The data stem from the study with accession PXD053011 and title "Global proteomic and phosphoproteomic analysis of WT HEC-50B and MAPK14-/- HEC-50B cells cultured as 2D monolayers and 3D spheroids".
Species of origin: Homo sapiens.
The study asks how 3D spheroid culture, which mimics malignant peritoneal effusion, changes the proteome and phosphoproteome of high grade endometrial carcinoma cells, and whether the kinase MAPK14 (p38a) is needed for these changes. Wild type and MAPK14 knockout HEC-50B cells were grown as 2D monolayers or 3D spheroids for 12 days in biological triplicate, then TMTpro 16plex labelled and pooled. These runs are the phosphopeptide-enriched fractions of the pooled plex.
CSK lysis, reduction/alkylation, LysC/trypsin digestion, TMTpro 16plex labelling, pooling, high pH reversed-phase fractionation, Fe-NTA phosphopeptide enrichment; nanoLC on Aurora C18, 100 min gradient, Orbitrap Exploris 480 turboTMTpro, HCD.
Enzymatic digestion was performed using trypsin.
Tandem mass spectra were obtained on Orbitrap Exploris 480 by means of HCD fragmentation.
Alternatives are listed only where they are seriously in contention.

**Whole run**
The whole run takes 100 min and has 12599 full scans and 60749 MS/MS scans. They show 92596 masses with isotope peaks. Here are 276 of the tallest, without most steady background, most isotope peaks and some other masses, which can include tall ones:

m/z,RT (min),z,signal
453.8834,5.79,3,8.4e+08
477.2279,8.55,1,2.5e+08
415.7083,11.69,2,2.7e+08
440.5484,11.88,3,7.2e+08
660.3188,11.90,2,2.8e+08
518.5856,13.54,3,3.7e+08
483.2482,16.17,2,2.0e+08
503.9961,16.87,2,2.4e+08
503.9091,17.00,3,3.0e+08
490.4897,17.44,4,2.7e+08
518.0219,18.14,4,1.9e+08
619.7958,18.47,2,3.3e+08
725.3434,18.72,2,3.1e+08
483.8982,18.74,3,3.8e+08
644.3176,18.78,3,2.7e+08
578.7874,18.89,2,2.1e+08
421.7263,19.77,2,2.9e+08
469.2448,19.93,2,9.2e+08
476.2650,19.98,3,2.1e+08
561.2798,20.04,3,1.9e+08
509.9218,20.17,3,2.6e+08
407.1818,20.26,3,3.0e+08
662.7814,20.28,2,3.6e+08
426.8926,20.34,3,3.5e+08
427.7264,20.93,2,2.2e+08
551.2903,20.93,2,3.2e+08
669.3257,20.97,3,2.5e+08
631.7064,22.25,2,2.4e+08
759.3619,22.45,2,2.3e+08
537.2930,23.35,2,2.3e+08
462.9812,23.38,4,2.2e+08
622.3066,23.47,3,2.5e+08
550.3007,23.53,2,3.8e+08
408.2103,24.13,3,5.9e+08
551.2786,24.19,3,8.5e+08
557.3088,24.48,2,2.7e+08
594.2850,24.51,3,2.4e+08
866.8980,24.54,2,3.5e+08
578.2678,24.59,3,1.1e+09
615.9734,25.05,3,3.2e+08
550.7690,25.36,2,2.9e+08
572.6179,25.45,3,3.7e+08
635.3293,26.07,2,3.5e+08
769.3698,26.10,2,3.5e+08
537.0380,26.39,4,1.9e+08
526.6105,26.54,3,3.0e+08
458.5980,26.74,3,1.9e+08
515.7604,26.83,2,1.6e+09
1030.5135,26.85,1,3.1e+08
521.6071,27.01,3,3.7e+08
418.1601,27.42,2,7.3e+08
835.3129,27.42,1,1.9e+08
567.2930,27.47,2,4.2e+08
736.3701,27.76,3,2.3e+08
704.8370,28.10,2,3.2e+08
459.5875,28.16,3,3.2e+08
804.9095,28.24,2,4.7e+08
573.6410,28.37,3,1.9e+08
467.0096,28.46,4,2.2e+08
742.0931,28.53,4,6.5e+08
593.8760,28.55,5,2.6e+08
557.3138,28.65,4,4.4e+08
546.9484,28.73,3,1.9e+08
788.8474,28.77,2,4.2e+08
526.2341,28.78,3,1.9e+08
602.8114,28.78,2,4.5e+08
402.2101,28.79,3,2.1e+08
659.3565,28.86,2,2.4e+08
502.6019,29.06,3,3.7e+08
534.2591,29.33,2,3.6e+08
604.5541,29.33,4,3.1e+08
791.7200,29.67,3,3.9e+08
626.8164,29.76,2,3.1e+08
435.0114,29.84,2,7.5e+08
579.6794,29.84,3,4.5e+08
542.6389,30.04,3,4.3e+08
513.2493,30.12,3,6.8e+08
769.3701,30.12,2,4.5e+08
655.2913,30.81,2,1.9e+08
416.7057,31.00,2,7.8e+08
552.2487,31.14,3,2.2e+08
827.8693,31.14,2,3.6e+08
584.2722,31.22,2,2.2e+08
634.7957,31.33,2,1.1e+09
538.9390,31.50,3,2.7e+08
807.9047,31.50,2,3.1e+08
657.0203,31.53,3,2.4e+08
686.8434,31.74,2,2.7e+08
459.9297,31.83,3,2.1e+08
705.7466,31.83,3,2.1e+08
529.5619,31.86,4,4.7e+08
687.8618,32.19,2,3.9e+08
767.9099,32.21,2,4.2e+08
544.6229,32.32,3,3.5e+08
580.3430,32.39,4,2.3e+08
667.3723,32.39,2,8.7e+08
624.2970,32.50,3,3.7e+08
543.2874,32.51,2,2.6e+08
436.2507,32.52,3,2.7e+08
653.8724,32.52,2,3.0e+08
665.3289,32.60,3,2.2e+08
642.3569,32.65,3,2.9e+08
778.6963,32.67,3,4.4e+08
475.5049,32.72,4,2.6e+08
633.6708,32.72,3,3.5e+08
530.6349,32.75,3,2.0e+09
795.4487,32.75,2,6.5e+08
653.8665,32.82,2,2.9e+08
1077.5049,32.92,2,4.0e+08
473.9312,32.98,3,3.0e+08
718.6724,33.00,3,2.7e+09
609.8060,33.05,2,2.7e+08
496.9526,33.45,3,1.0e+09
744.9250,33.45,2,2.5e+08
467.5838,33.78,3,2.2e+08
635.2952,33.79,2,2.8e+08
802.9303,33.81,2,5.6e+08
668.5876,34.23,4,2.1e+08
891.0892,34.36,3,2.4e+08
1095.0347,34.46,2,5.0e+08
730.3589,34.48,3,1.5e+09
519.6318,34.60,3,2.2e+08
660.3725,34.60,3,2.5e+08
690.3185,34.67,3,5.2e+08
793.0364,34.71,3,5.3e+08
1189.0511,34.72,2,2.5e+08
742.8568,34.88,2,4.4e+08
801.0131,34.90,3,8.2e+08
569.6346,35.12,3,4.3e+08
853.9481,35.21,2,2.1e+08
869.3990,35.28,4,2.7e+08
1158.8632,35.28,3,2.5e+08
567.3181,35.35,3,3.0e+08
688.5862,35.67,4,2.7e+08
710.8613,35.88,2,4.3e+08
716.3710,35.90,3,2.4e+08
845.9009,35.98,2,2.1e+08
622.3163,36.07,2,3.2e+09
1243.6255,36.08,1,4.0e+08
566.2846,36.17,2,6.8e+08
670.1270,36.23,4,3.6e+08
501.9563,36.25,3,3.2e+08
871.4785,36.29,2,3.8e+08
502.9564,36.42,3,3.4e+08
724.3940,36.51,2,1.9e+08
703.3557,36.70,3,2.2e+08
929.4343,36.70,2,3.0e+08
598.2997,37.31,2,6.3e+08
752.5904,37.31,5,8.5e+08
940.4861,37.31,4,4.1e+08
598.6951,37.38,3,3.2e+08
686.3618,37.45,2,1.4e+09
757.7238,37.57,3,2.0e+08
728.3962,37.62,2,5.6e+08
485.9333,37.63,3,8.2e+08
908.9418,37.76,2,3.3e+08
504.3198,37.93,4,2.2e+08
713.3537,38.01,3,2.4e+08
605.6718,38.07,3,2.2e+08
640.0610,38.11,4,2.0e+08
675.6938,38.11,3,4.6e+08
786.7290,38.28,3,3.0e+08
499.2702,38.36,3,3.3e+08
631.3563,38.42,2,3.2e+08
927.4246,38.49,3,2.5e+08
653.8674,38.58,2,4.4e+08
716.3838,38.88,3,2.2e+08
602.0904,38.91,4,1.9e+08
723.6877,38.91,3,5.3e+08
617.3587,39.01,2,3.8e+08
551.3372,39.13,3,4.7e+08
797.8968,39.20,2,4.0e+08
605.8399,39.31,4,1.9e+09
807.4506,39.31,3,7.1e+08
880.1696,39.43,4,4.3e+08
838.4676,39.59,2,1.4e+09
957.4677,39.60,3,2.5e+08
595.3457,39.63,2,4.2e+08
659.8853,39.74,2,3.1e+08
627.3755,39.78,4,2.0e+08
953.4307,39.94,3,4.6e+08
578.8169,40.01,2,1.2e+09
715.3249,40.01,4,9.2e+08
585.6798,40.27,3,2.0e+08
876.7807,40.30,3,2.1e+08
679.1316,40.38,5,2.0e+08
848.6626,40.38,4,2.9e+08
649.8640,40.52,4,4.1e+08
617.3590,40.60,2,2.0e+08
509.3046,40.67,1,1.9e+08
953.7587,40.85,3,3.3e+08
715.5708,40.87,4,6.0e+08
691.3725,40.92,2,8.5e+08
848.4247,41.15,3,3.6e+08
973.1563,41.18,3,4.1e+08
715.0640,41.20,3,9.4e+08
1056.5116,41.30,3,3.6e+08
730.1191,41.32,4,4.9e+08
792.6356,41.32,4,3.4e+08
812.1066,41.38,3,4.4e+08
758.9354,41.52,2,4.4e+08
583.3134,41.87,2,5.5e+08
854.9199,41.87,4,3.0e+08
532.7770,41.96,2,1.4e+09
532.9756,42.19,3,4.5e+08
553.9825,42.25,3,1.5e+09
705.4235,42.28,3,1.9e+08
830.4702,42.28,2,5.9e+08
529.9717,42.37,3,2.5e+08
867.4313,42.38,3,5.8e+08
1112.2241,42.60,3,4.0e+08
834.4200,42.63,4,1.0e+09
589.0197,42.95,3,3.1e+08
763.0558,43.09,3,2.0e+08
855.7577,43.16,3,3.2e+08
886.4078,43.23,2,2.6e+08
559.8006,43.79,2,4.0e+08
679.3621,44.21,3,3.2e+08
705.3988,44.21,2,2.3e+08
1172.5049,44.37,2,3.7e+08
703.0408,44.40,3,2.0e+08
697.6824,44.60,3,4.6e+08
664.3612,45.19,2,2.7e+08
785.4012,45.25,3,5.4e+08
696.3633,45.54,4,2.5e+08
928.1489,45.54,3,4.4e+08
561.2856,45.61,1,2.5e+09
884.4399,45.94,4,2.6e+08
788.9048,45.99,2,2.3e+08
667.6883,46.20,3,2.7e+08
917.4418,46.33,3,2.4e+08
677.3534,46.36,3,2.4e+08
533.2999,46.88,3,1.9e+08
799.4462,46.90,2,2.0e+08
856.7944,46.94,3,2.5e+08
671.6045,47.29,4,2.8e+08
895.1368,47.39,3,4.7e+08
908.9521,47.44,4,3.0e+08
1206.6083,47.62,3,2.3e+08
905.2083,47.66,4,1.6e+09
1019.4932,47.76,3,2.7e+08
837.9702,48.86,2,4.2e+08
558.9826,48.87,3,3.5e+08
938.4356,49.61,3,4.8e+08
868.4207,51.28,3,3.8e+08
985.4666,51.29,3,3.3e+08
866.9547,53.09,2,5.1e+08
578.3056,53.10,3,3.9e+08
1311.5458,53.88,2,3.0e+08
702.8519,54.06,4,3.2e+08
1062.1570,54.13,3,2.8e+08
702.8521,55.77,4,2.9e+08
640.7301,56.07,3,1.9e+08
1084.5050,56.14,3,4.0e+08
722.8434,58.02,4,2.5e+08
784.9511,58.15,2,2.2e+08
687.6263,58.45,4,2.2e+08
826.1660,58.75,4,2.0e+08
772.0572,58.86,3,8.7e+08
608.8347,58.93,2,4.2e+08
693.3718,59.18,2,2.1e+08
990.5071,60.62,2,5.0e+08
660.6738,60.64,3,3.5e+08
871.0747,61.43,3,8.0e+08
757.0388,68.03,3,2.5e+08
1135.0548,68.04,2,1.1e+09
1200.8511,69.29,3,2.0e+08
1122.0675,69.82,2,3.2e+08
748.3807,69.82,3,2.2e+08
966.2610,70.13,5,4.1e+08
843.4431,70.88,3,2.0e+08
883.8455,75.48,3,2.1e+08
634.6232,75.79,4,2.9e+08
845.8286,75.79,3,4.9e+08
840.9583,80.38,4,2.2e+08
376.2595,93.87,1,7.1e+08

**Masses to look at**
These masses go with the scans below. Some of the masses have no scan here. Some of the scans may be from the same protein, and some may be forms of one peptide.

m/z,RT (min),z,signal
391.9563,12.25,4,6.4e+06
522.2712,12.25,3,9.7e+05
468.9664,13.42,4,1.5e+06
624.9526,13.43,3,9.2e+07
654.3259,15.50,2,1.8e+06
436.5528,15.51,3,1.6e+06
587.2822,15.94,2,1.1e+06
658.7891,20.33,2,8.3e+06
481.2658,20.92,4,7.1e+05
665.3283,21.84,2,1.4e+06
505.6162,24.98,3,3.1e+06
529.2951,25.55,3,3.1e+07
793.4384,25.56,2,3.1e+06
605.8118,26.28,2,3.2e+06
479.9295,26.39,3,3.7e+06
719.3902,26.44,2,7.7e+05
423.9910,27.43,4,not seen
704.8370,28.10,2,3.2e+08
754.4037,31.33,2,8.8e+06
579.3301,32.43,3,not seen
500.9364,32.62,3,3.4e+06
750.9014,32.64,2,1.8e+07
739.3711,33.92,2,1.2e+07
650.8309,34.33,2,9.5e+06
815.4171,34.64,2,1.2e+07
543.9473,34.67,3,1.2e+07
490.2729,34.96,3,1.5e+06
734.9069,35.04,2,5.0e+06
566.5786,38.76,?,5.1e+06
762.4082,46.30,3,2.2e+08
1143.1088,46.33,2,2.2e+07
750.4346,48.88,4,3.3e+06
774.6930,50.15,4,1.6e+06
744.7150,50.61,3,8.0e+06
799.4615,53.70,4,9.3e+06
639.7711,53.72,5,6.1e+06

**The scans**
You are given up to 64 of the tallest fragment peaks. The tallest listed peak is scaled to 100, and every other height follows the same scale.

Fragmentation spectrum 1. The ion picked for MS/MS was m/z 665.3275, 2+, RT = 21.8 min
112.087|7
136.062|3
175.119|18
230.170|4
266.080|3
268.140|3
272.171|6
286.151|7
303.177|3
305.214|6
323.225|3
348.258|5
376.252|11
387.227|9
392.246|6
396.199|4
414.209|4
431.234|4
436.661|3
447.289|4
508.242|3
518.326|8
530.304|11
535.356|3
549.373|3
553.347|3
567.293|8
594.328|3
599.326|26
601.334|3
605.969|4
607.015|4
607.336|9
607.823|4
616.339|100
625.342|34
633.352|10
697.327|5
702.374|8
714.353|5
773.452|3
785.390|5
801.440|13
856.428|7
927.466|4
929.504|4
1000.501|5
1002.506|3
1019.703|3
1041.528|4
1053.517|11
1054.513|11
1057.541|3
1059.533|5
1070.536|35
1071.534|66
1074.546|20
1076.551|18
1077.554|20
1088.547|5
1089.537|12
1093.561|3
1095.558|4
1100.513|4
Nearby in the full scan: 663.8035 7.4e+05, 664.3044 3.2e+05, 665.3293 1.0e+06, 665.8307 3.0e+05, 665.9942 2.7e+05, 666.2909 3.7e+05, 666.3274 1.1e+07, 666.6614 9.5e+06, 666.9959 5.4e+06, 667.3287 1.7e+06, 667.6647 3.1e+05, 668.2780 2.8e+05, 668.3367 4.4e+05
Candidate: (+304.21)-AAADS(+79.97)VQQR
Match probability: 99%
Other contenders: none close
Protein: Serine/arginine repetitive matrix protein 1 (SRRM1, Q8IYB3)
Fragment annotation: 112.087 (R-17 immonium), 175.119 (y1), 286.151 (y2-17), 303.177 (y2), 305.214 (intact tag), 348.258 (a1), 376.252 (b1), 414.209 (y3-17), 431.234 (y3), 447.289 (b2), 518.326 (b3), 530.304 (y4), 599.326 (y5-98), 616.339 (parent-98^2+), 633.352 (b4), 702.374 (b5-98), 714.353 (y6-98), 785.390 (y7-98), 801.440 (b6-98), 856.428 (y8-98), 929.504 (b7-98)

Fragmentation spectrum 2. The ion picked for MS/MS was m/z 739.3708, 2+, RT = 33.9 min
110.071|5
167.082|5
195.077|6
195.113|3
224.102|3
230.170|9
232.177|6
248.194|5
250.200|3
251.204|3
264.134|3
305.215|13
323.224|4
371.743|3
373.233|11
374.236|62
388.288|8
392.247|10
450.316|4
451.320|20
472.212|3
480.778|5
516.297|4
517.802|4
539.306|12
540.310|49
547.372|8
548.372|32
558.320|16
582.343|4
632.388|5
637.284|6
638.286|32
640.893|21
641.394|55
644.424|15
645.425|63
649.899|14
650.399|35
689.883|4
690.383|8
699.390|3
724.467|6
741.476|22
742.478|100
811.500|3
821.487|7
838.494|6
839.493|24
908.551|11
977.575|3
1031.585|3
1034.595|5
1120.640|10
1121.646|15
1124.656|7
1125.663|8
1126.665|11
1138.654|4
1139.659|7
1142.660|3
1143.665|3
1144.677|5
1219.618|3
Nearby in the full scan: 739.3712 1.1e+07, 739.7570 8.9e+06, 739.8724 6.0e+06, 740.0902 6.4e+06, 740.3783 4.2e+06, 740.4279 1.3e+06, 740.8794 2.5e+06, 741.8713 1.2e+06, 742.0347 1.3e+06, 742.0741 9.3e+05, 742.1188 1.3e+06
Candidate: (+304.21)-S(+79.97)PS(+79.97)PPPK(+304.21)
Match probability: 99%
Other contenders: none close
Protein: Serine/arginine repetitive matrix protein 1 (SRRM1, Q8IYB3) (or a close relative)
Fragment annotation: 305.215 (intact tag), 371.743 (y4^2+), 451.320 (y1), 472.212 (b1), 548.372 (y2), 638.286 (b3-98), 645.425 (y3), 690.383 (parent-98^2+), 724.467 (y4-18), 742.478 (y4), 811.500 (y5-98), 908.551 (y6-98)

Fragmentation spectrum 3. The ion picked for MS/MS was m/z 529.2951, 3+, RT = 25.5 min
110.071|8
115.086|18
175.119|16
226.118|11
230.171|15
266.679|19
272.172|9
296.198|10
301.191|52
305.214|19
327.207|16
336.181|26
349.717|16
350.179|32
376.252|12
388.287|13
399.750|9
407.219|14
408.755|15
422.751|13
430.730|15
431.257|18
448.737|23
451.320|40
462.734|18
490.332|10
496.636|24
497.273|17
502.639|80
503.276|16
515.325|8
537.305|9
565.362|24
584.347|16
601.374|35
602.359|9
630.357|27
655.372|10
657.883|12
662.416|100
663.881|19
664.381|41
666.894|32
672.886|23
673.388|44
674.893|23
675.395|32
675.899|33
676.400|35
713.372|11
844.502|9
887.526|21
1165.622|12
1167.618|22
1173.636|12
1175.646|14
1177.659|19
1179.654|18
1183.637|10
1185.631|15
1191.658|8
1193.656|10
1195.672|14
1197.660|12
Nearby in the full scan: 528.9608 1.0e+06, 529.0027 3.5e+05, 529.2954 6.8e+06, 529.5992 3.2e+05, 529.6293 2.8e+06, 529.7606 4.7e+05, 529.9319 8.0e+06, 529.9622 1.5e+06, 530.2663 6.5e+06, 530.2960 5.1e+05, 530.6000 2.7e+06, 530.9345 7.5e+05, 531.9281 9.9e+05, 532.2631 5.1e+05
Candidate: (+304.21)-ARS(+79.97)PQPNK(+304.21)
Match probability: 99%
Other contenders: none close
Protein: Serine/arginine repetitive matrix protein 1 (SRRM1, Q8IYB3)
Fragment annotation: 266.679 (b2^2+), 301.191 (b3-98^2+), 305.214 (intact tag), 349.717 (b4-98^2+), 350.179 (b3^2+), 376.252 (b1), 451.320 (y1), 462.734 (b5^2+), 496.636 (parent-98^3+), 515.325 (b2-17), 565.362 (y2), 601.374 (b3-98), 662.416 (y3), 887.526 (y5)

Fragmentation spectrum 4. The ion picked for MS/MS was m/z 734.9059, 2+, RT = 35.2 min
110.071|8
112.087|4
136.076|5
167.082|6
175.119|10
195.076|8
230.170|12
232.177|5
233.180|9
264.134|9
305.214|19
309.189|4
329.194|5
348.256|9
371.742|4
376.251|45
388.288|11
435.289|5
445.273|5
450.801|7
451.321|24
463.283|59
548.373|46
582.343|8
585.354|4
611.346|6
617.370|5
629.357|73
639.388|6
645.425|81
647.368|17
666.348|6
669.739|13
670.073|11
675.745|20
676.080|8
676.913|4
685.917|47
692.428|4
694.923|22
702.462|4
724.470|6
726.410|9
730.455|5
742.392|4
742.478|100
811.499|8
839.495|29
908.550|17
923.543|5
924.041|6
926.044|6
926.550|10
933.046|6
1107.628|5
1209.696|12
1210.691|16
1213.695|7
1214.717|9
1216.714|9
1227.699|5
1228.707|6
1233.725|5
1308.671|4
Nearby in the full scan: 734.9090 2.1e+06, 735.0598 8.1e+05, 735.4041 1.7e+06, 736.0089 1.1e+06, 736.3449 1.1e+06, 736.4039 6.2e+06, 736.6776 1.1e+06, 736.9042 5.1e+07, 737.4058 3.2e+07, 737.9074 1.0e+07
Against scan 2, the neutral mass is about 8.93 Da lighter. Recurring here: scan 2's y1, y2, y3, y4 and y4^2+. Moved by the same mass: scan 2's b1 to 463.283 (b2 here).
Candidate: (+304.21)-ASPS(+79.97)PPPK(+304.21)
Match probability: 99%
Other contenders: none close
Protein: Serine/arginine repetitive matrix protein 1 (SRRM1, Q8IYB3)
Fragment annotation: 305.214 (intact tag), 348.256 (a1), 371.742 (y4^2+), 376.251 (b1), 435.289 (a2), 445.273 (b2-18), 451.321 (y1), 463.283 (b2), 548.373 (y2), 629.357 (b4-98), 645.425 (y3), 685.917 (parent-98^2+), 724.470 (y4-18), 726.410 (b5-98), 742.478 (y4), 811.499 (y5-98), 908.550 (y6-98)

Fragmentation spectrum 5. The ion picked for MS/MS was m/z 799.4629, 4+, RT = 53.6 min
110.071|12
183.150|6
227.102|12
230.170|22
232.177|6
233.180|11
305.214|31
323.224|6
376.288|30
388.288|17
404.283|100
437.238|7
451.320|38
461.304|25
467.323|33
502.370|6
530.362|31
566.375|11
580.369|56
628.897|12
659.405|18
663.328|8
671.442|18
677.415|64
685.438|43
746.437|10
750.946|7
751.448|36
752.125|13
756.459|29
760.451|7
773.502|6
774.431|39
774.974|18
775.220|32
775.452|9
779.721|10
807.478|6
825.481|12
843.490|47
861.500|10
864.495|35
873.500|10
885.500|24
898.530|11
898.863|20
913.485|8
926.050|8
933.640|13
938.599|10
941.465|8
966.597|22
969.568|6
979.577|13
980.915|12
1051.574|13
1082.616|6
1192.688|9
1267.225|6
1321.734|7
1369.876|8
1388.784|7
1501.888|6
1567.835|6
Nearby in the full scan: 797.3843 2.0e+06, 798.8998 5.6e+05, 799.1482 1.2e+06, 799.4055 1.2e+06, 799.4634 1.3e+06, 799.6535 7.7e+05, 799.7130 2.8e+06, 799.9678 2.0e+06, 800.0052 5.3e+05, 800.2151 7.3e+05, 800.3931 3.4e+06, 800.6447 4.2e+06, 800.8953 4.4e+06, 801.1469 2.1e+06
Candidate: (+304.21)-VPK(+304.21)PEPIPEPK(+304.21)EPS(+79.97)PEK(+304.21)
Match probability: 99%
Other contenders: none close
Protein: Serine/arginine repetitive matrix protein 1 (SRRM1, Q8IYB3)
Fragment annotation: 227.102 (internal-PE), 305.214 (intact tag), 376.288 (a1), 404.283 (b1), 437.238 (internal-PEPI), 451.320 (y1), 467.323 (b3^2+), 502.370 (internal-PK(+304.21)-28), 530.362 (internal-PK(+304.21)), 628.897 (b6^2+), 659.405 (y3-18), 677.415 (y3), 685.438 (b7^2+), 746.437 (y4-98), 751.448 (y8-98^2+), 752.125 (b12^3+), 756.459 (internal-PK(+304.21)PE), 774.974 (parent-98^4+), 775.220 (parent-98^4+ isotope), 843.490 (y5-98), 864.495 (y10-98^2+), 885.500 (internal-PEPK(+304.21)E), 913.485 (y10^2+), 933.640 (b3), 941.465 (y5), 966.597 (internal-PK(+304.21)PEPI), 969.568 (y12-98^2+), 1082.616 (y14-98^2+), 1369.876 (b7), 1501.888 (y8-98)

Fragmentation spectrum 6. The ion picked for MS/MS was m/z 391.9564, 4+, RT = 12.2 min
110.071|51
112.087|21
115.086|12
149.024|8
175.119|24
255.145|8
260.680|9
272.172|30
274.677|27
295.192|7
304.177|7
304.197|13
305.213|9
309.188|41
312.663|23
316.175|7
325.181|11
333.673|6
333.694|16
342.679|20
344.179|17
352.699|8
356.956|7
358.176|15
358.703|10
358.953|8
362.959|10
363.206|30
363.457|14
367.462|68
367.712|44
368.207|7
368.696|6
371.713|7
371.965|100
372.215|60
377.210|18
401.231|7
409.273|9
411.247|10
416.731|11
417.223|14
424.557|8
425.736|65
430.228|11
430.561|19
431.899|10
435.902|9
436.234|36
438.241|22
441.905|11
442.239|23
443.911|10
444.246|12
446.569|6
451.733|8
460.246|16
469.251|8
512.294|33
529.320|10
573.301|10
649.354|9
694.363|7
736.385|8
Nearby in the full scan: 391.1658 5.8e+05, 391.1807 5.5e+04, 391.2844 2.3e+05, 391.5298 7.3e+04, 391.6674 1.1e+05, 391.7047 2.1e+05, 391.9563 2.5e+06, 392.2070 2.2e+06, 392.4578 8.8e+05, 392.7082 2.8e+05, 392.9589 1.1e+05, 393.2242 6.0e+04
Candidate: (+304.21)-SRS(+79.97)PSHTRPR
Match probability: 98%
Other contenders: none close
Protein: Serine/arginine repetitive matrix protein 1 (SRRM1, Q8IYB3)
Fragment annotation: 110.071 (H immonium), 112.087 (R-17 immonium), 175.119 (y1), 255.145 (y2-17), 272.172 (y2), 274.677 (b2^2+), 305.213 (intact tag), 309.188 (b3-98^2+), 325.181 (y5-17^2+), 333.694 (y5^2+), 358.176 (b3^2+), 367.462 (parent-98^4+), 367.712 (parent-98^4+ isotope), 368.207 (y6-18^2+), 368.696 (y6-17^2+), 377.210 (y6^2+), 401.231 (b5-98^2+), 411.247 (y3-17), 416.731 (y7-18^2+), 417.223 (y7-17^2+), 425.736 (y7^2+), 460.246 (y8-98^2+), 512.294 (y4-17), 529.320 (y4), 649.354 (y5-17), 736.385 (y6-17)

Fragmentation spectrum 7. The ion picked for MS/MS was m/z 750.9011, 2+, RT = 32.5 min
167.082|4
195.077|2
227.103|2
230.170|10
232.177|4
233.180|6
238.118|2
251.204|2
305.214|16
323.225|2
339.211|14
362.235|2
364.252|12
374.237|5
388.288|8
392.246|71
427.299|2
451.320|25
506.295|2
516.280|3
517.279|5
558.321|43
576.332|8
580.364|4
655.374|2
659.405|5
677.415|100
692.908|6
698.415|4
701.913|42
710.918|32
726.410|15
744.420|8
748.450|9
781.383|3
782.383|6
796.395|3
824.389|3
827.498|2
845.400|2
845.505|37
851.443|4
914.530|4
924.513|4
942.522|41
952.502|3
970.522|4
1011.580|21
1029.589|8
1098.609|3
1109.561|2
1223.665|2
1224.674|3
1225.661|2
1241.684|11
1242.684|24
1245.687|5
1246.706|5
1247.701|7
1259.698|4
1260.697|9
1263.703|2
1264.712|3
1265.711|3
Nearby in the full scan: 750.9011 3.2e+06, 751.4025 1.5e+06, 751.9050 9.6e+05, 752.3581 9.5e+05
Candidate: (+304.21)-SPS(+79.97)PAPEK(+304.21)
Match probability: 99%
Other contenders: none close
Protein: Serine/arginine repetitive matrix protein 1 (SRRM1, Q8IYB3)
Fragment annotation: 227.103 (internal-PE), 305.214 (intact tag), 364.252 (a1), 392.246 (b1), 451.320 (y1), 506.295 (y7-98^2+), 558.321 (b3-98), 580.364 (y2), 655.374 (b4-98), 659.405 (y3-18), 677.415 (y3), 701.913 (parent-98^2+), 726.410 (b5-98), 748.450 (y4), 796.395 (a5), 824.389 (b5), 827.498 (y5-18), 845.505 (y5), 914.530 (y6-98), 952.502 (b7-98), 1011.580 (y7-98), 1109.561 (y7)

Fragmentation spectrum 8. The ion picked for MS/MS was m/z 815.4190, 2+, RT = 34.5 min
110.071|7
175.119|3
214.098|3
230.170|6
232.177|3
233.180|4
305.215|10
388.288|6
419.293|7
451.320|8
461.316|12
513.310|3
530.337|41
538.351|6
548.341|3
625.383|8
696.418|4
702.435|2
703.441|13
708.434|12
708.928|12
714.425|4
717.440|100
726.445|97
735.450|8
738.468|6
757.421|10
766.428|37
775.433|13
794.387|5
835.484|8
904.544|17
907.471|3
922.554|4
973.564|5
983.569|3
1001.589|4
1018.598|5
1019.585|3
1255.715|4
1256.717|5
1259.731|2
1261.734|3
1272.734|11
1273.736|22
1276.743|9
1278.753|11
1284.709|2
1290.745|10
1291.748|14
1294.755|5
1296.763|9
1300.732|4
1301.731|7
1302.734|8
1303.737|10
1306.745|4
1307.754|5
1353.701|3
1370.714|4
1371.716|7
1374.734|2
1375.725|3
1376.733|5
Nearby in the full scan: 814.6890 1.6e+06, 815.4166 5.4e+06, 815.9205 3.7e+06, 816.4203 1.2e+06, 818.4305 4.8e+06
Candidate: (+304.21)-RS(+79.97)PS(+79.97)LSSK(+304.21)
Match probability: 99%
Other contenders: none close
Protein: Serine/arginine repetitive matrix protein 1 (SRRM1, Q8IYB3)
Fragment annotation: 305.215 (intact tag), 451.320 (y1), 461.316 (b1), 530.337 (b2-98), 538.351 (y2), 625.383 (y3), 738.468 (y4), 766.428 (parent-98^2+), 794.387 (b4-98), 904.544 (y6-98), 907.471 (b5-98)

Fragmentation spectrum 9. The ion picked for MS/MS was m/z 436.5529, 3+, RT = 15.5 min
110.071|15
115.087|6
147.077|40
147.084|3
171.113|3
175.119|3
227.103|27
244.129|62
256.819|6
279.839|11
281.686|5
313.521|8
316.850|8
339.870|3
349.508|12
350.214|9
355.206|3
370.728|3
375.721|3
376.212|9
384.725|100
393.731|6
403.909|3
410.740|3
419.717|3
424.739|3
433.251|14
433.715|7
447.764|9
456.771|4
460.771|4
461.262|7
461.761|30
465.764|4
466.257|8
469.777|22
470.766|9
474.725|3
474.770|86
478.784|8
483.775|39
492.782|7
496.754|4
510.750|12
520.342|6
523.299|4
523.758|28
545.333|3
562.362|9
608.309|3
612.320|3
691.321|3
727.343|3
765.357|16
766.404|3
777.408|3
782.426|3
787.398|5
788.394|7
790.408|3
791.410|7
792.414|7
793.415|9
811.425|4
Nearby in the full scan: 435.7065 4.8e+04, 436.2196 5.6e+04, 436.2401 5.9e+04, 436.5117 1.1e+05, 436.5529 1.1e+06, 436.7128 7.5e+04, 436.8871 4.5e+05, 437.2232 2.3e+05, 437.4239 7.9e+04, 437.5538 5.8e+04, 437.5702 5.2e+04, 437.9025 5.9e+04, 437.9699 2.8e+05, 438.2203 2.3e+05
Candidate: (+304.21)-TRHS(+79.97)PTPQ
Match probability: 99%
Other contenders: none close
Protein: Serine/arginine repetitive matrix protein 1 (SRRM1, Q8IYB3)
Fragment annotation: 110.071 (H immonium), 147.077 (y1), 227.103 (y2-17), 244.129 (y2), 281.686 (b2^2+), 350.214 (b3^2+), 384.725 (b4-98^2+), 433.251 (b5-98^2+), 433.715 (b4^2+), 483.775 (b6-98^2+), 523.758 (b6-18^2+), 545.333 (b2-17), 562.362 (b2)

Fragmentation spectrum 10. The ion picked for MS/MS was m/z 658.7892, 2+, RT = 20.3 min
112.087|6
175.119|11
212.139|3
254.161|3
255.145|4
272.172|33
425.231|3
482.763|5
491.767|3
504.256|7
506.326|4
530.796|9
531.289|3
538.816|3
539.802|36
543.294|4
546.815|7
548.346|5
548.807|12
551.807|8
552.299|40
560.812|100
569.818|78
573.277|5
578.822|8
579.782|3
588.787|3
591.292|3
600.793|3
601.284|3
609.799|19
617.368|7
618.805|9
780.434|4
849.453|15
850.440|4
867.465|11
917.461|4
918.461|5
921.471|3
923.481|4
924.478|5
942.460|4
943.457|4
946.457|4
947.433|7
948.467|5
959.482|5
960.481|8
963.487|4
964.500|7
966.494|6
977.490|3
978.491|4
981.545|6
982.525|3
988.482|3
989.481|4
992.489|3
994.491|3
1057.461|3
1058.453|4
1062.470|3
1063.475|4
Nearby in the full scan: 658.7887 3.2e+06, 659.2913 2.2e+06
Candidate: (+304.21)-S(+79.97)RSYS(+79.97)PR
Match probability: 40%
Other contenders: (+304.21)-SRS(+79.97)YS(+79.97)PR - 30%; another sequence or form - 30%
Positional isomers that this scan does not fully resolve.
Protein: Serine/arginine repetitive matrix protein 1 (SRRM1, Q8IYB3) (or a close relative), if the peptide is right
Fragment annotation, taking the likeliest candidate: 112.087 (R-17 immonium), 175.119 (y1), 254.161 (y2-18), 255.145 (y2-17), 272.172 (y2), 504.256 (y4-98), 591.292 (y5-98), 609.799 (parent-98^2+), 617.368 (b3-98), 780.434 (b4-98), 947.433 (b5-98)

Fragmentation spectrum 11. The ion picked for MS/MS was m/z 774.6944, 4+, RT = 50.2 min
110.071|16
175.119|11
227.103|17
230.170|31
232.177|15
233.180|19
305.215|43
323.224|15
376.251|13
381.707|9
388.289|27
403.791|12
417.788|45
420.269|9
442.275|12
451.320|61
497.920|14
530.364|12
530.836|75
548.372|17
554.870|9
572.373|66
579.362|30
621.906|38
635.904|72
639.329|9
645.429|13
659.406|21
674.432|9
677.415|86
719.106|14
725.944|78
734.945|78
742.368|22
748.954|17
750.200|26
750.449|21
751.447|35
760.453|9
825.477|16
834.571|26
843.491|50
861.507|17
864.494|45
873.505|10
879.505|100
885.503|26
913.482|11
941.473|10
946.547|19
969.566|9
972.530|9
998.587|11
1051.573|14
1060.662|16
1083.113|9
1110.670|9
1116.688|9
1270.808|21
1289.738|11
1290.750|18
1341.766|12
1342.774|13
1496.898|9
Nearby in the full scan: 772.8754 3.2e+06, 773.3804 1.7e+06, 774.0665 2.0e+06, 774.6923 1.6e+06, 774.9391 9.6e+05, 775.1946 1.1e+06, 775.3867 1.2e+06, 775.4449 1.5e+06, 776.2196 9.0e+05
Compared with scan 5, this peptide measures about 99.07 Da lighter. The peaks in common include that scan's y1, y3, y5 and y10^2+. Shifted by that mass, divided by the ion's charge: that scan's b3 to 834.571 (b2 here), b3^2+ to 417.788 (b2^2+ here), b6^2+ to 579.362 (b5^2+ here), b7 to 1270.808 (b6 here), b7^2+ to 635.904 (b6^2+ here).
Candidate: (+304.21)-PK(+304.21)PEPIPEPK(+304.21)EPS(+79.97)PEK(+304.21)
Match probability: 99%
Other contenders: none close
Protein: Serine/arginine repetitive matrix protein 1 (SRRM1, Q8IYB3)
Fragment annotation: 227.103 (internal-PE), 305.215 (intact tag), 417.788 (b2^2+), 451.320 (y1), 530.364 (internal-K(+304.21)P), 530.836 (b4^2+), 579.362 (b5^2+), 635.904 (b6^2+), 659.406 (y3-18), 677.415 (y3), 719.106 (b11^3+), 748.954 (b8^2+), 750.200 (parent-98^4+), 750.449 (parent-98^4+ isotope), 751.447 (b12^3+), 834.571 (b2), 843.491 (y5-98), 864.494 (y10-98^2+), 885.503 (internal-PEPK(+304.21)E), 913.482 (y10^2+), 941.473 (y5), 969.566 (y12-98^2+), 972.530 (y6-98), 1060.662 (b4), 1270.808 (b6), 1496.898 (b8)

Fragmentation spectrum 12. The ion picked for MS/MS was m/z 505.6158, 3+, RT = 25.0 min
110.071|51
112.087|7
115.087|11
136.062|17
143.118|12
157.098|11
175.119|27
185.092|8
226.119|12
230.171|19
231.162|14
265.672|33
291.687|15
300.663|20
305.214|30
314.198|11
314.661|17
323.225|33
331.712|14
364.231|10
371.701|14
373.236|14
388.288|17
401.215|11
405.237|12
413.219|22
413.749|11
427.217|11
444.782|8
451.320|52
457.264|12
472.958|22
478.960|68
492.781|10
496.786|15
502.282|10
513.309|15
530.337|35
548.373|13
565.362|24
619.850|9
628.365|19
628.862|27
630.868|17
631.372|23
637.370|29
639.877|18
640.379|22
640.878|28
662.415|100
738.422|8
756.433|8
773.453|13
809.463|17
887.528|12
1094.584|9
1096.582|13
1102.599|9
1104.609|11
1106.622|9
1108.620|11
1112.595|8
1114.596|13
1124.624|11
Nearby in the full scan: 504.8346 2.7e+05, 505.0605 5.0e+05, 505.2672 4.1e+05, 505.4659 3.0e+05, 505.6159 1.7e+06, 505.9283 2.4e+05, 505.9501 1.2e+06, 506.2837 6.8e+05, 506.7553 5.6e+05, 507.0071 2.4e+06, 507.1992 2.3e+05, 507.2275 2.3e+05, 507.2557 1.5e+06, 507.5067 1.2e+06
Compared with scan 3, this peptide measures about 71.04 Da lighter. Shared peaks include scan 3's y1, y2, y3 and y5. Shifted by that mass, divided by the ion's charge: that scan's b2^2+ to 231.162 (b1^2+ here), b3^2+ to 314.661 (b2^2+ here), b5^2+ to 427.217 (b4^2+ here).
Candidate: (+304.21)-RS(+79.97)PQPNK(+304.21)
Match probability: 99%
Other contenders: none close
Protein: Serine/arginine repetitive matrix protein 1 (SRRM1, Q8IYB3)
Fragment annotation: 112.087 (R-17 immonium), 231.162 (b1^2+), 265.672 (b2-98^2+), 305.214 (intact tag), 314.198 (b3-98^2+), 314.661 (b2^2+), 331.712 (y3^2+), 427.217 (b4^2+), 451.320 (y1), 472.958 (parent-98^3+), 530.337 (b2-98), 565.362 (y2), 662.415 (y3), 773.453 (y4-17), 887.528 (y5)

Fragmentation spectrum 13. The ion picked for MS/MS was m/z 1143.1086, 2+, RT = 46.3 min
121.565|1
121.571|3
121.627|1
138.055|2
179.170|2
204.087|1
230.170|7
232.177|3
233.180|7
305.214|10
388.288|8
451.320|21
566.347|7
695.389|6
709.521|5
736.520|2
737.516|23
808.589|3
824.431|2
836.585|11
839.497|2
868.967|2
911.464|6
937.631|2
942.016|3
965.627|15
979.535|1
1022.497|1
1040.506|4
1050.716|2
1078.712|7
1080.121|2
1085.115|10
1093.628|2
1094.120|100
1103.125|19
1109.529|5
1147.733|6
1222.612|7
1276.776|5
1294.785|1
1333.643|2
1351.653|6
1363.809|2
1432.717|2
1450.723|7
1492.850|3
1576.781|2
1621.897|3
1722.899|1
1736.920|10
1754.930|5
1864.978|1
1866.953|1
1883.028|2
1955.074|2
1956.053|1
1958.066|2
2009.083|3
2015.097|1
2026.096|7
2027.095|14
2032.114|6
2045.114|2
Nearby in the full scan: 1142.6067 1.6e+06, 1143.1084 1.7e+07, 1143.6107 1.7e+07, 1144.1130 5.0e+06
Candidate: (+304.21)-K(+304.21)VELS(+79.97)ESEEDK(+304.21)
Match probability: 99%
Other contenders: none close
Protein: Serine/arginine repetitive matrix protein 1 (SRRM1, Q8IYB3)
Fragment annotation: 305.214 (intact tag), 451.320 (y1), 566.347 (y2), 695.389 (y3), 709.521 (a1), 737.516 (b1), 808.589 (a2), 824.431 (y4), 836.585 (b2), 868.967 (b10-98^2+), 911.464 (y5), 937.631 (a3), 965.627 (b3), 1022.497 (y6-18), 1040.506 (y6), 1050.716 (a4), 1078.712 (b4), 1094.120 (parent-98^2+), 1109.529 (y7-98), 1147.733 (b5-98), 1222.612 (y8-98), 1276.776 (b6-98), 1351.653 (y9-98), 1363.809 (b7-98), 1450.723 (y10-98), 1492.850 (b8-98), 1621.897 (b9-98), 1736.920 (b10-98)

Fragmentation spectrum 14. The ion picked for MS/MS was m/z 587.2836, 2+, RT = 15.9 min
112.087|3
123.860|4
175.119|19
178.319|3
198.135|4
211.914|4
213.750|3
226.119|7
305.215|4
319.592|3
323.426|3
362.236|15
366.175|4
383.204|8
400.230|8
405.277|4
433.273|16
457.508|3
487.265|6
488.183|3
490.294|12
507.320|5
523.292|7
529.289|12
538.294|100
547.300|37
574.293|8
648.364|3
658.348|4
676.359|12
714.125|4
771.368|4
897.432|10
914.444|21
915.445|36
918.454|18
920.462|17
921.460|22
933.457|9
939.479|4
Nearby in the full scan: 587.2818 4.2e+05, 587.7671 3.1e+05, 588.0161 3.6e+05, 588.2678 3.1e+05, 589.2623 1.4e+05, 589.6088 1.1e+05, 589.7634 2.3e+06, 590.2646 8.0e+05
Candidate: (+304.21)-GAS(+79.97)SSPQR
Match probability: 90%
Other contenders: (+304.21)-GASS(+79.97)SPQR - 5%
Positional isomers that this scan does not fully resolve.
Protein: Serine/arginine repetitive matrix protein 1 (SRRM1, Q8IYB3)
Fragment annotation, taking the likeliest candidate: 112.087 (R-17 immonium), 175.119 (y1), 226.119 (internal-PQ), 305.215 (intact tag), 362.236 (b1), 383.204 (y3-17), 400.230 (y3), 405.277 (a2), 433.273 (b2), 487.265 (y4), 538.294 (parent-98^2+), 574.293 (y5), 676.359 (b5-98)

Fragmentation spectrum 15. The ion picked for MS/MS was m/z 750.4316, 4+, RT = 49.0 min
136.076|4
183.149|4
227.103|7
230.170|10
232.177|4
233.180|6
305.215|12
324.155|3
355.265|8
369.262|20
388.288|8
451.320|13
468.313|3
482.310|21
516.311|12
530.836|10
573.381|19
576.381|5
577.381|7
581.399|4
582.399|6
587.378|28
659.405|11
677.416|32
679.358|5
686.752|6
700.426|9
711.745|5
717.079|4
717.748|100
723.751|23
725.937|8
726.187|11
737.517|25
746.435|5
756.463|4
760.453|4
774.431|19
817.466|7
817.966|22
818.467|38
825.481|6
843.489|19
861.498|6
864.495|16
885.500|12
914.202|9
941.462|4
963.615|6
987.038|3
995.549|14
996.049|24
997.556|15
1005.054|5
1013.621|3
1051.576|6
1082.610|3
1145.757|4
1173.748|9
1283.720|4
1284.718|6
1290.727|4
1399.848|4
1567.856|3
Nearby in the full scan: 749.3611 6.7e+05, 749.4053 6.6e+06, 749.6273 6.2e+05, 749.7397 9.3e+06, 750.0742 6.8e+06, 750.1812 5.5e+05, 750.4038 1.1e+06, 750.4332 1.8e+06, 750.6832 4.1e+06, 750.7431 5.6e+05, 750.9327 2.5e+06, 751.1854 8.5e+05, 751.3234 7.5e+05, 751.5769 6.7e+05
Relative to scan 11, the neutral mass is about 97.05 Da lighter. Recurring here: scan 11's y1, y3 and y5. Shifted by that mass, divided by the ion's charge: that scan's b2 to 737.517 (b1 here), b2^2+ to 369.262 (b1^2+ here), b4 to 963.615 (b3 here), b4^2+ to 482.310 (b3^2+ here), b5^2+ to 530.836 (b4^2+ here).
Candidate: (+304.21)-K(+304.21)PEPIPEPK(+304.21)EPS(+79.97)PEK(+304.21)
Match probability: 99%
Other contenders: none close
Protein: Serine/arginine repetitive matrix protein 1 (SRRM1, Q8IYB3)
Fragment annotation: 305.215 (intact tag), 324.155 (internal-PEP), 369.262 (b1^2+), 451.320 (y1), 482.310 (b3^2+), 530.836 (b4^2+), 587.378 (b5^2+), 659.405 (y3-18), 677.416 (y3), 686.752 (b10^3+), 700.426 (b7^2+), 725.937 (parent-98^4+), 726.187 (parent-98^4+ isotope), 737.517 (b1), 746.435 (y4-98), 756.463 (internal-PEPK(+304.21)), 843.489 (y5-98), 864.495 (y10-98^2+), 885.500 (internal-PEPK(+304.21)E), 941.462 (y5), 963.615 (b3), 1082.610 (y14-98^2+), 1145.757 (a5), 1173.748 (b5), 1399.848 (b7)

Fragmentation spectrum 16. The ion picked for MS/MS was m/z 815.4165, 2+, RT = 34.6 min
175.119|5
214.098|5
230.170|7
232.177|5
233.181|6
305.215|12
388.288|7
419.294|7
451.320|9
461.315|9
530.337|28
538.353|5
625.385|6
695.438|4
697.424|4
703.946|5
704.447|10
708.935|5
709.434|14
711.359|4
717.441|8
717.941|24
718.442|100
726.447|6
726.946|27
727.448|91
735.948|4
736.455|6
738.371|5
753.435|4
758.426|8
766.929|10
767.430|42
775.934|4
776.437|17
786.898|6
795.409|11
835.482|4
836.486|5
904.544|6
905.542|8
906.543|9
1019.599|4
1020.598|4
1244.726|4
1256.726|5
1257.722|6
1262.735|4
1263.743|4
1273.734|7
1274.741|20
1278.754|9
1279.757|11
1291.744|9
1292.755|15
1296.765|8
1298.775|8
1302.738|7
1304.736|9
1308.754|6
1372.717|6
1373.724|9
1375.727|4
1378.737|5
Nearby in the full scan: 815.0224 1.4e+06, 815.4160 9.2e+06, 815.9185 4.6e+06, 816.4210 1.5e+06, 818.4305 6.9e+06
The same precursor as scan 8 and at about the same time. The peaks in common include that scan's b1, y1, y2 and y3.
Candidate: (+304.21)-RS(+79.97)PS(+79.97)LSSK(+304.21)
Match probability: 85%
Other contenders: another sequence or form - 15%
Protein: Serine/arginine repetitive matrix protein 1 (SRRM1, Q8IYB3)
Fragment annotation: 305.215 (intact tag), 451.320 (y1), 461.315 (b1), 530.337 (b2-98), 538.353 (y2), 625.385 (y3), 904.544 (y6-98)

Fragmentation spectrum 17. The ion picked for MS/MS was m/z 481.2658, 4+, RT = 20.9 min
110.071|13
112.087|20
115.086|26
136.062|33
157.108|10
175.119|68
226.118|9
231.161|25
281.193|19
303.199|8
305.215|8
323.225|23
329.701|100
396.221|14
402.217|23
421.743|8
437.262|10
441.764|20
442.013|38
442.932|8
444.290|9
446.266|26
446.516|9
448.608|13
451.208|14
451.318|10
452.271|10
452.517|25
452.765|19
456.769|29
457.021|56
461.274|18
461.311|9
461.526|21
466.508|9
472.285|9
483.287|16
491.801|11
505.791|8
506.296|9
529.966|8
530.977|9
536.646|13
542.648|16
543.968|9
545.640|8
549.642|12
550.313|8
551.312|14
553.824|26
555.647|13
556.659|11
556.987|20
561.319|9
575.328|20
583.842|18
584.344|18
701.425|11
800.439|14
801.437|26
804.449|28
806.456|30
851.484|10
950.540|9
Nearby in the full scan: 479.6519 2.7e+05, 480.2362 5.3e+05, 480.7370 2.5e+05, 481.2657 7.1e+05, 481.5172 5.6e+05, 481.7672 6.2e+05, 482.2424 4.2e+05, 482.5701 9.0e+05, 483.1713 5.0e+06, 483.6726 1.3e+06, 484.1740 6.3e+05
Candidate: (+304.21)-RQS(+79.97)PSPSTRPIRR
Match probability: 90%
Other contenders: none close
Protein: Serine/arginine repetitive matrix protein 1 (SRRM1, Q8IYB3)
Fragment annotation: 112.087 (R-17 immonium), 157.108 (y1-18), 175.119 (y1), 231.161 (b1^2+), 305.215 (intact tag), 329.701 (b3-98^2+), 421.743 (b5-98^2+), 456.769 (parent-98^4+), 457.021 (parent-98^4+ isotope), 461.311 (b1), 483.287 (y8-17^2+), 491.801 (y8^2+), 575.328 (y10-17^2+), 583.842 (y10^2+), 584.344 (y10^2+ isotope)

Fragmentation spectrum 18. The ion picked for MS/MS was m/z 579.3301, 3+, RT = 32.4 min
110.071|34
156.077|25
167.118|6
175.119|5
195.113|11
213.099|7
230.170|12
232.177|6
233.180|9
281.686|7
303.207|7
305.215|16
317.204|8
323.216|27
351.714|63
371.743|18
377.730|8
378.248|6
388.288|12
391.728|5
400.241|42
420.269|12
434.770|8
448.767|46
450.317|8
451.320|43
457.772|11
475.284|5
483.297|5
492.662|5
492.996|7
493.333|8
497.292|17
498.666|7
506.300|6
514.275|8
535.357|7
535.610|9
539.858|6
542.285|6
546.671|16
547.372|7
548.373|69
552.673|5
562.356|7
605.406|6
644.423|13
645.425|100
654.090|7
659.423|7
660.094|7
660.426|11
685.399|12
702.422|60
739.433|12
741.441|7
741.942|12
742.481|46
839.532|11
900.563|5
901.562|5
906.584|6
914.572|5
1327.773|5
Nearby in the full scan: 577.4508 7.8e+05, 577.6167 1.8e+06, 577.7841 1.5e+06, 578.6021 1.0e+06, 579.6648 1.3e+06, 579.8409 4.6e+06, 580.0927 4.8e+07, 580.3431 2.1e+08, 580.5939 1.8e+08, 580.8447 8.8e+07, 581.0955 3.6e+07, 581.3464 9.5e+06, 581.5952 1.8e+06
Candidate: (+304.21)-RTAS(+79.97)PPPPPK(+304.21)
Match probability: 99%
Other contenders: none close
Protein: Serine/arginine repetitive matrix protein 1 (SRRM1, Q8IYB3)
Fragment annotation: 167.118 (internal-PP-28), 195.113 (internal-PP), 281.686 (b2^2+), 305.215 (intact tag), 317.204 (b3^2+), 323.216 (y3^2+), 351.714 (b4-98^2+), 371.743 (y4^2+), 400.241 (b5-98^2+), 420.269 (y5^2+), 448.767 (b6-98^2+), 451.320 (y1), 497.292 (b7-98^2+), 546.671 (parent-98^3+), 548.373 (y2), 605.406 (a3), 645.425 (y3), 702.422 (b4-98), 742.481 (y4), 839.532 (y5)

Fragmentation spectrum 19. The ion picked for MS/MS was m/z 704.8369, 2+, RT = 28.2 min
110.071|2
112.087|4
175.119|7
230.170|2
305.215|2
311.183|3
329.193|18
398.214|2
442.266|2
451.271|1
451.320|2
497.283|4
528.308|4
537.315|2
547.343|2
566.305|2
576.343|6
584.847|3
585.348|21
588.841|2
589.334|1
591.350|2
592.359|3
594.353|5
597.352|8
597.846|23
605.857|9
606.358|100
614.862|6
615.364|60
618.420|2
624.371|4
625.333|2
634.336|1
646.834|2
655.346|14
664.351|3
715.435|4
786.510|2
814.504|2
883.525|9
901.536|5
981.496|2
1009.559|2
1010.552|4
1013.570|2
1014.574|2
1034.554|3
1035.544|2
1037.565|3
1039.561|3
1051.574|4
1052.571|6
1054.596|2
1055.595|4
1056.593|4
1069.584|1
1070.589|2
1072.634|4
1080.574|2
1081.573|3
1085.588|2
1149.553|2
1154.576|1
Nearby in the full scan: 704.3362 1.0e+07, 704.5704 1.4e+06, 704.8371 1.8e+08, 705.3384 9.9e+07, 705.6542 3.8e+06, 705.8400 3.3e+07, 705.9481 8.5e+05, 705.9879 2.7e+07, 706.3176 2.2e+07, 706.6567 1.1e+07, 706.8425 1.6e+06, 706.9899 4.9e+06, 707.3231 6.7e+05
Candidate: (+304.21)-S(+79.97)RVSVS(+79.97)PGR
Match probability: 75%
Other contenders: (+304.21)-SRVS(+79.97)VS(+79.97)PGR - 15%
Positional isomers that this scan does not fully resolve.
Protein: Serine/arginine repetitive matrix protein 1 (SRRM1, Q8IYB3)
Fragment annotation, taking the likeliest candidate: 112.087 (R-17 immonium), 175.119 (y1), 305.215 (intact tag), 311.183 (y3-18), 329.193 (y3), 398.214 (y4-98), 497.283 (y5-98)

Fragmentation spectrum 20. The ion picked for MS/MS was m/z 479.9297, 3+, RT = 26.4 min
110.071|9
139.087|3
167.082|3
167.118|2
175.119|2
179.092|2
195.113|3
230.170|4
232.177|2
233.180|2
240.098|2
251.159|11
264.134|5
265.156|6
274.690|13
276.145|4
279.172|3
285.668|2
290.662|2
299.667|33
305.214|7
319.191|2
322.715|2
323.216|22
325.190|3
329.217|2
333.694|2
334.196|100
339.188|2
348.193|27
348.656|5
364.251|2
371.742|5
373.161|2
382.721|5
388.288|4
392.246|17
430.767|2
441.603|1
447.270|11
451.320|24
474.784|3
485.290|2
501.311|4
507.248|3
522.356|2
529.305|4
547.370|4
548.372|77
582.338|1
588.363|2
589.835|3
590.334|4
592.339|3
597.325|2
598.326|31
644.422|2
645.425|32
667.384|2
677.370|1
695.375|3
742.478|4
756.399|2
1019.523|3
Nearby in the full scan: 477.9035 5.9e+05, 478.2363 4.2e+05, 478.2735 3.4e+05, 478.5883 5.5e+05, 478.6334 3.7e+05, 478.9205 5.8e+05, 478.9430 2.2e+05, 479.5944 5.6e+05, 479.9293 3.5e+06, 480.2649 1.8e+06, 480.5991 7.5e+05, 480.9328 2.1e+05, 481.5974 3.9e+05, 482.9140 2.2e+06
Candidate: (+304.21)-SHS(+79.97)PPPK(+304.21)
Match probability: 99%
Other contenders: none close
Protein: Serine/arginine repetitive matrix protein 1 (SRRM1, Q8IYB3)
Fragment annotation: 110.071 (H immonium), 167.118 (internal-PP-28), 195.113 (internal-PP), 265.156 (b2^2+), 274.690 (y2^2+), 299.667 (b3-98^2+), 305.214 (intact tag), 323.216 (y3^2+), 348.193 (b4-98^2+), 348.656 (b3^2+), 364.251 (a1), 371.742 (y4^2+), 392.246 (b1), 447.270 (parent-98^3+), 451.320 (y1), 474.784 (y6-98^2+), 501.311 (a2), 529.305 (b2), 548.372 (y2), 598.326 (b3-98), 645.425 (y3), 695.375 (b4-98), 742.478 (y4)

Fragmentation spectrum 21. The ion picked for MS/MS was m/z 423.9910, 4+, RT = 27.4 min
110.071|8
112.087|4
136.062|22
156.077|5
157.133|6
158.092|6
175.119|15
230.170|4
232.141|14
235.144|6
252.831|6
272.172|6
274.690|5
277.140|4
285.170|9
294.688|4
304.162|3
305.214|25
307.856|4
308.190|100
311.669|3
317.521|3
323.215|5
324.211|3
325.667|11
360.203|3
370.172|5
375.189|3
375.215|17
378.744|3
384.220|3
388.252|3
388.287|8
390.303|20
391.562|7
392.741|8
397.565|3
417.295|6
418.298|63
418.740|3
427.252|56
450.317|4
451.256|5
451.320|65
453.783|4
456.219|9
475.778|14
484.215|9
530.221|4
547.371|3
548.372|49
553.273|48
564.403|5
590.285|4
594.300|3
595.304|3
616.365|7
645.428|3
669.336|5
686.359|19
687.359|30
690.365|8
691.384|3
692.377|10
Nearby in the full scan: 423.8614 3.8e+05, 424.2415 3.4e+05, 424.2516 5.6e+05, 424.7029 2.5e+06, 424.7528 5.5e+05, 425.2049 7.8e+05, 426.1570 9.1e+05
Relative to scan 20, the neutral mass is about 255.17 Da heavier. Shared peaks include scan 20's y1, y2, y2^2+, y3 and y3^2+. Moved by the same mass, divided by the ion's charge: scan 20's b2^2+ to 392.741 (b4^2+ here).
Candidate: (+304.21)-RVSHS(+79.97)PPPK(+304.21)
Match probability: 98%
Other contenders: none close
Protein: Serine/arginine repetitive matrix protein 1 (SRRM1, Q8IYB3)
Fragment annotation: 110.071 (H immonium), 112.087 (R-17 immonium), 274.690 (y2^2+), 305.214 (intact tag), 323.215 (y3^2+), 324.211 (b3^2+), 392.741 (b4^2+), 427.252 (b5-98^2+), 451.320 (y1), 475.778 (b6-98^2+), 548.372 (y2), 645.428 (y3)

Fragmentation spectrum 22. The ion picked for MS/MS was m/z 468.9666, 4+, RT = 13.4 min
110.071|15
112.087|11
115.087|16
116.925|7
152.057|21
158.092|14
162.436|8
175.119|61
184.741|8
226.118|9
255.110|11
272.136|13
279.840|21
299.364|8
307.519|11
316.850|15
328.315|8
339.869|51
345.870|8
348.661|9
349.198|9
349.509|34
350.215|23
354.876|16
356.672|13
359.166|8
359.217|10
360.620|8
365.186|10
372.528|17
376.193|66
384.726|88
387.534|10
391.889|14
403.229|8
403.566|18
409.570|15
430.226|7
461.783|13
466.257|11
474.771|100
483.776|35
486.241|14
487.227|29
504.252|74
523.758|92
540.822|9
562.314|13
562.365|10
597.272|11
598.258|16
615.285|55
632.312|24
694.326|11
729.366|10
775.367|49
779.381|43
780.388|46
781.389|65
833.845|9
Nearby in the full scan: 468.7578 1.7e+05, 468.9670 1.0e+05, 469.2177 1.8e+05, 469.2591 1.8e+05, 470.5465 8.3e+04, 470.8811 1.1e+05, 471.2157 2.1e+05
Candidate: (+304.21)-TRHS(+79.97)PT(+79.97)PQQSNR
Match probability: 99%
Other contenders: none close
Protein: Serine/arginine repetitive matrix protein 1 (SRRM1, Q8IYB3)
Fragment annotation: 110.071 (H immonium), 112.087 (R-17 immonium), 158.092 (y1-17), 175.119 (y1), 226.118 (internal-PQ), 272.136 (y2-17), 350.215 (b3^2+), 356.672 (y6-17^2+), 359.166 (y3-17), 365.186 (y6^2+), 376.193 (y3), 384.726 (b4-98^2+), 486.241 (y4-18), 487.227 (y4-17), 504.252 (y4), 523.758 (b6-98^2+), 562.365 (b2), 615.285 (y5-17), 632.312 (y5), 729.366 (y6)

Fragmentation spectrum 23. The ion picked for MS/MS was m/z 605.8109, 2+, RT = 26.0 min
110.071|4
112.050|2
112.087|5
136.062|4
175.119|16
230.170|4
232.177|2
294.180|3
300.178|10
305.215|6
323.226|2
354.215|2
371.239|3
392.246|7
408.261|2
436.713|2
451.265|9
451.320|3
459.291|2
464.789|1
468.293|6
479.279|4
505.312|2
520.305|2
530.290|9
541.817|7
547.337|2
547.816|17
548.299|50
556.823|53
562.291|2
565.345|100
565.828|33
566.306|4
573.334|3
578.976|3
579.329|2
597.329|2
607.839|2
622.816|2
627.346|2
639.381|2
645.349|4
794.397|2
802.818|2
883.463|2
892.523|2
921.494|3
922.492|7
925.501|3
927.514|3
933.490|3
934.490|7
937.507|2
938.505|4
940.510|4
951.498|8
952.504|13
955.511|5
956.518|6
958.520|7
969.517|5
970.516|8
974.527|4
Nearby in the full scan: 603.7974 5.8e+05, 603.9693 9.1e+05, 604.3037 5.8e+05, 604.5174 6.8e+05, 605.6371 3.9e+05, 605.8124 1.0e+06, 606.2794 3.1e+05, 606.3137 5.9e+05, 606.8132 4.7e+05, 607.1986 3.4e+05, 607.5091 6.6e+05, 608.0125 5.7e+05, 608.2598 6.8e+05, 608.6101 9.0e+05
Candidate: (+304.21)-SSS(+79.97)PPPVR
Match probability: 99%
Other contenders: none close
Protein: Serine/arginine repetitive matrix protein 1 (SRRM1, Q8IYB3)
Fragment annotation: 112.087 (R-17 immonium), 175.119 (y1), 294.180 (internal-PPV), 305.215 (intact tag), 354.215 (y3-17), 371.239 (y3), 392.246 (b1), 451.265 (y4-17), 468.293 (y4), 479.279 (b2), 548.299 (b3-98), 556.823 (parent-98^2+), 565.345 (y5), 645.349 (b4-98)

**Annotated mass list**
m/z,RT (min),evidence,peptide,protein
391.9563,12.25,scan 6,(+304.21)-SRS(+79.97)PSHTRPR,SRRM1
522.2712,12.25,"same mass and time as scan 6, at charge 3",(+304.21)-SRS(+79.97)PSHTRPR,SRRM1
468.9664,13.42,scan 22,(+304.21)-TRHS(+79.97)PT(+79.97)PQQSNR,SRRM1
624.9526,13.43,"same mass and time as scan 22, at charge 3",(+304.21)-TRHS(+79.97)PT(+79.97)PQQSNR,SRRM1
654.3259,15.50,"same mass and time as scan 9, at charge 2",(+304.21)-TRHS(+79.97)PTPQ,SRRM1
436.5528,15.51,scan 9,(+304.21)-TRHS(+79.97)PTPQ,SRRM1
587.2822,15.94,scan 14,(+304.21)-GAS(+79.97)SSPQR (site uncertain),SRRM1
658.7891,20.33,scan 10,(+304.21)-S(+79.97)RSYS(+79.97)PR (only a guess),"SRRM1 (or a close relative), if the peptide is right"
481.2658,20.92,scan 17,(+304.21)-RQS(+79.97)PSPSTRPIRR,SRRM1
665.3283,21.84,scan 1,(+304.21)-AAADS(+79.97)VQQR,SRRM1
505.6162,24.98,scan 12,(+304.21)-RS(+79.97)PQPNK(+304.21),SRRM1
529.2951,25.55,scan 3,(+304.21)-ARS(+79.97)PQPNK(+304.21),SRRM1
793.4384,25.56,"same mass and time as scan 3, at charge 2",(+304.21)-ARS(+79.97)PQPNK(+304.21),SRRM1
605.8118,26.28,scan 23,(+304.21)-SSS(+79.97)PPPVR,SRRM1
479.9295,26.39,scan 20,(+304.21)-SHS(+79.97)PPPK(+304.21),SRRM1
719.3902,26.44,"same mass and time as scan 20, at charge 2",(+304.21)-SHS(+79.97)PPPK(+304.21),SRRM1
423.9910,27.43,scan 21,(+304.21)-RVSHS(+79.97)PPPK(+304.21),SRRM1
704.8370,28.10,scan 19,(+304.21)-S(+79.97)RVSVS(+79.97)PGR (site uncertain),SRRM1
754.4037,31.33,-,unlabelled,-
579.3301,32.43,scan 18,(+304.21)-RTAS(+79.97)PPPPPK(+304.21),SRRM1
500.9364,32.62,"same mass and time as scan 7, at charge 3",(+304.21)-SPS(+79.97)PAPEK(+304.21),SRRM1
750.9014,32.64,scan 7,(+304.21)-SPS(+79.97)PAPEK(+304.21),SRRM1
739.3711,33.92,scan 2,(+304.21)-S(+79.97)PS(+79.97)PPPK(+304.21),SRRM1 (or a close relative)
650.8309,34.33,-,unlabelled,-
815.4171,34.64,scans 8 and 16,(+304.21)-RS(+79.97)PS(+79.97)LSSK(+304.21),SRRM1
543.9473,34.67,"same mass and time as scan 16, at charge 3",(+304.21)-RS(+79.97)PS(+79.97)LSSK(+304.21),SRRM1
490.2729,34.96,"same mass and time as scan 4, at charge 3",(+304.21)-ASPS(+79.97)PPPK(+304.21),SRRM1
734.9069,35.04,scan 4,(+304.21)-ASPS(+79.97)PPPK(+304.21),SRRM1
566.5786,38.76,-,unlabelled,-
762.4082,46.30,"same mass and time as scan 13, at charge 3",(+304.21)-K(+304.21)VELS(+79.97)ESEEDK(+304.21),SRRM1
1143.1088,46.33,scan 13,(+304.21)-K(+304.21)VELS(+79.97)ESEEDK(+304.21),SRRM1
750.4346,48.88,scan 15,(+304.21)-K(+304.21)PEPIPEPK(+304.21)EPS(+79.97)PEK(+304.21),SRRM1
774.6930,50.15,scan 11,(+304.21)-PK(+304.21)PEPIPEPK(+304.21)EPS(+79.97)PEK(+304.21),SRRM1
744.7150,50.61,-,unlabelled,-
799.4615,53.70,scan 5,(+304.21)-VPK(+304.21)PEPIPEPK(+304.21)EPS(+79.97)PEK(+304.21),SRRM1
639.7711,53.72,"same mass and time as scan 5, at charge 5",(+304.21)-VPK(+304.21)PEPIPEPK(+304.21)EPS(+79.97)PEK(+304.21),SRRM1

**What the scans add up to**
- Scans 1, 2, 3, 4, 5, 6, 7, 8, 9, 11, 12, 13, 14, 15, 16, 17, 18, 19, 20, 21, 22 and 23: 21 peptides of Serine/arginine repetitive matrix protein 1 (SRRM1, Q8IYB3). These scans cover residues 209-216, 247-263, 290-299, 411-422, 426-434, 459-469, 474-482, 605-611, 613-622, 625-632, 634-642, 652-659, 673-680, 694-701 and 703-723 of its 904 residues. 1 of the peptides could also come from a close relative. Scan 10 may belong here too.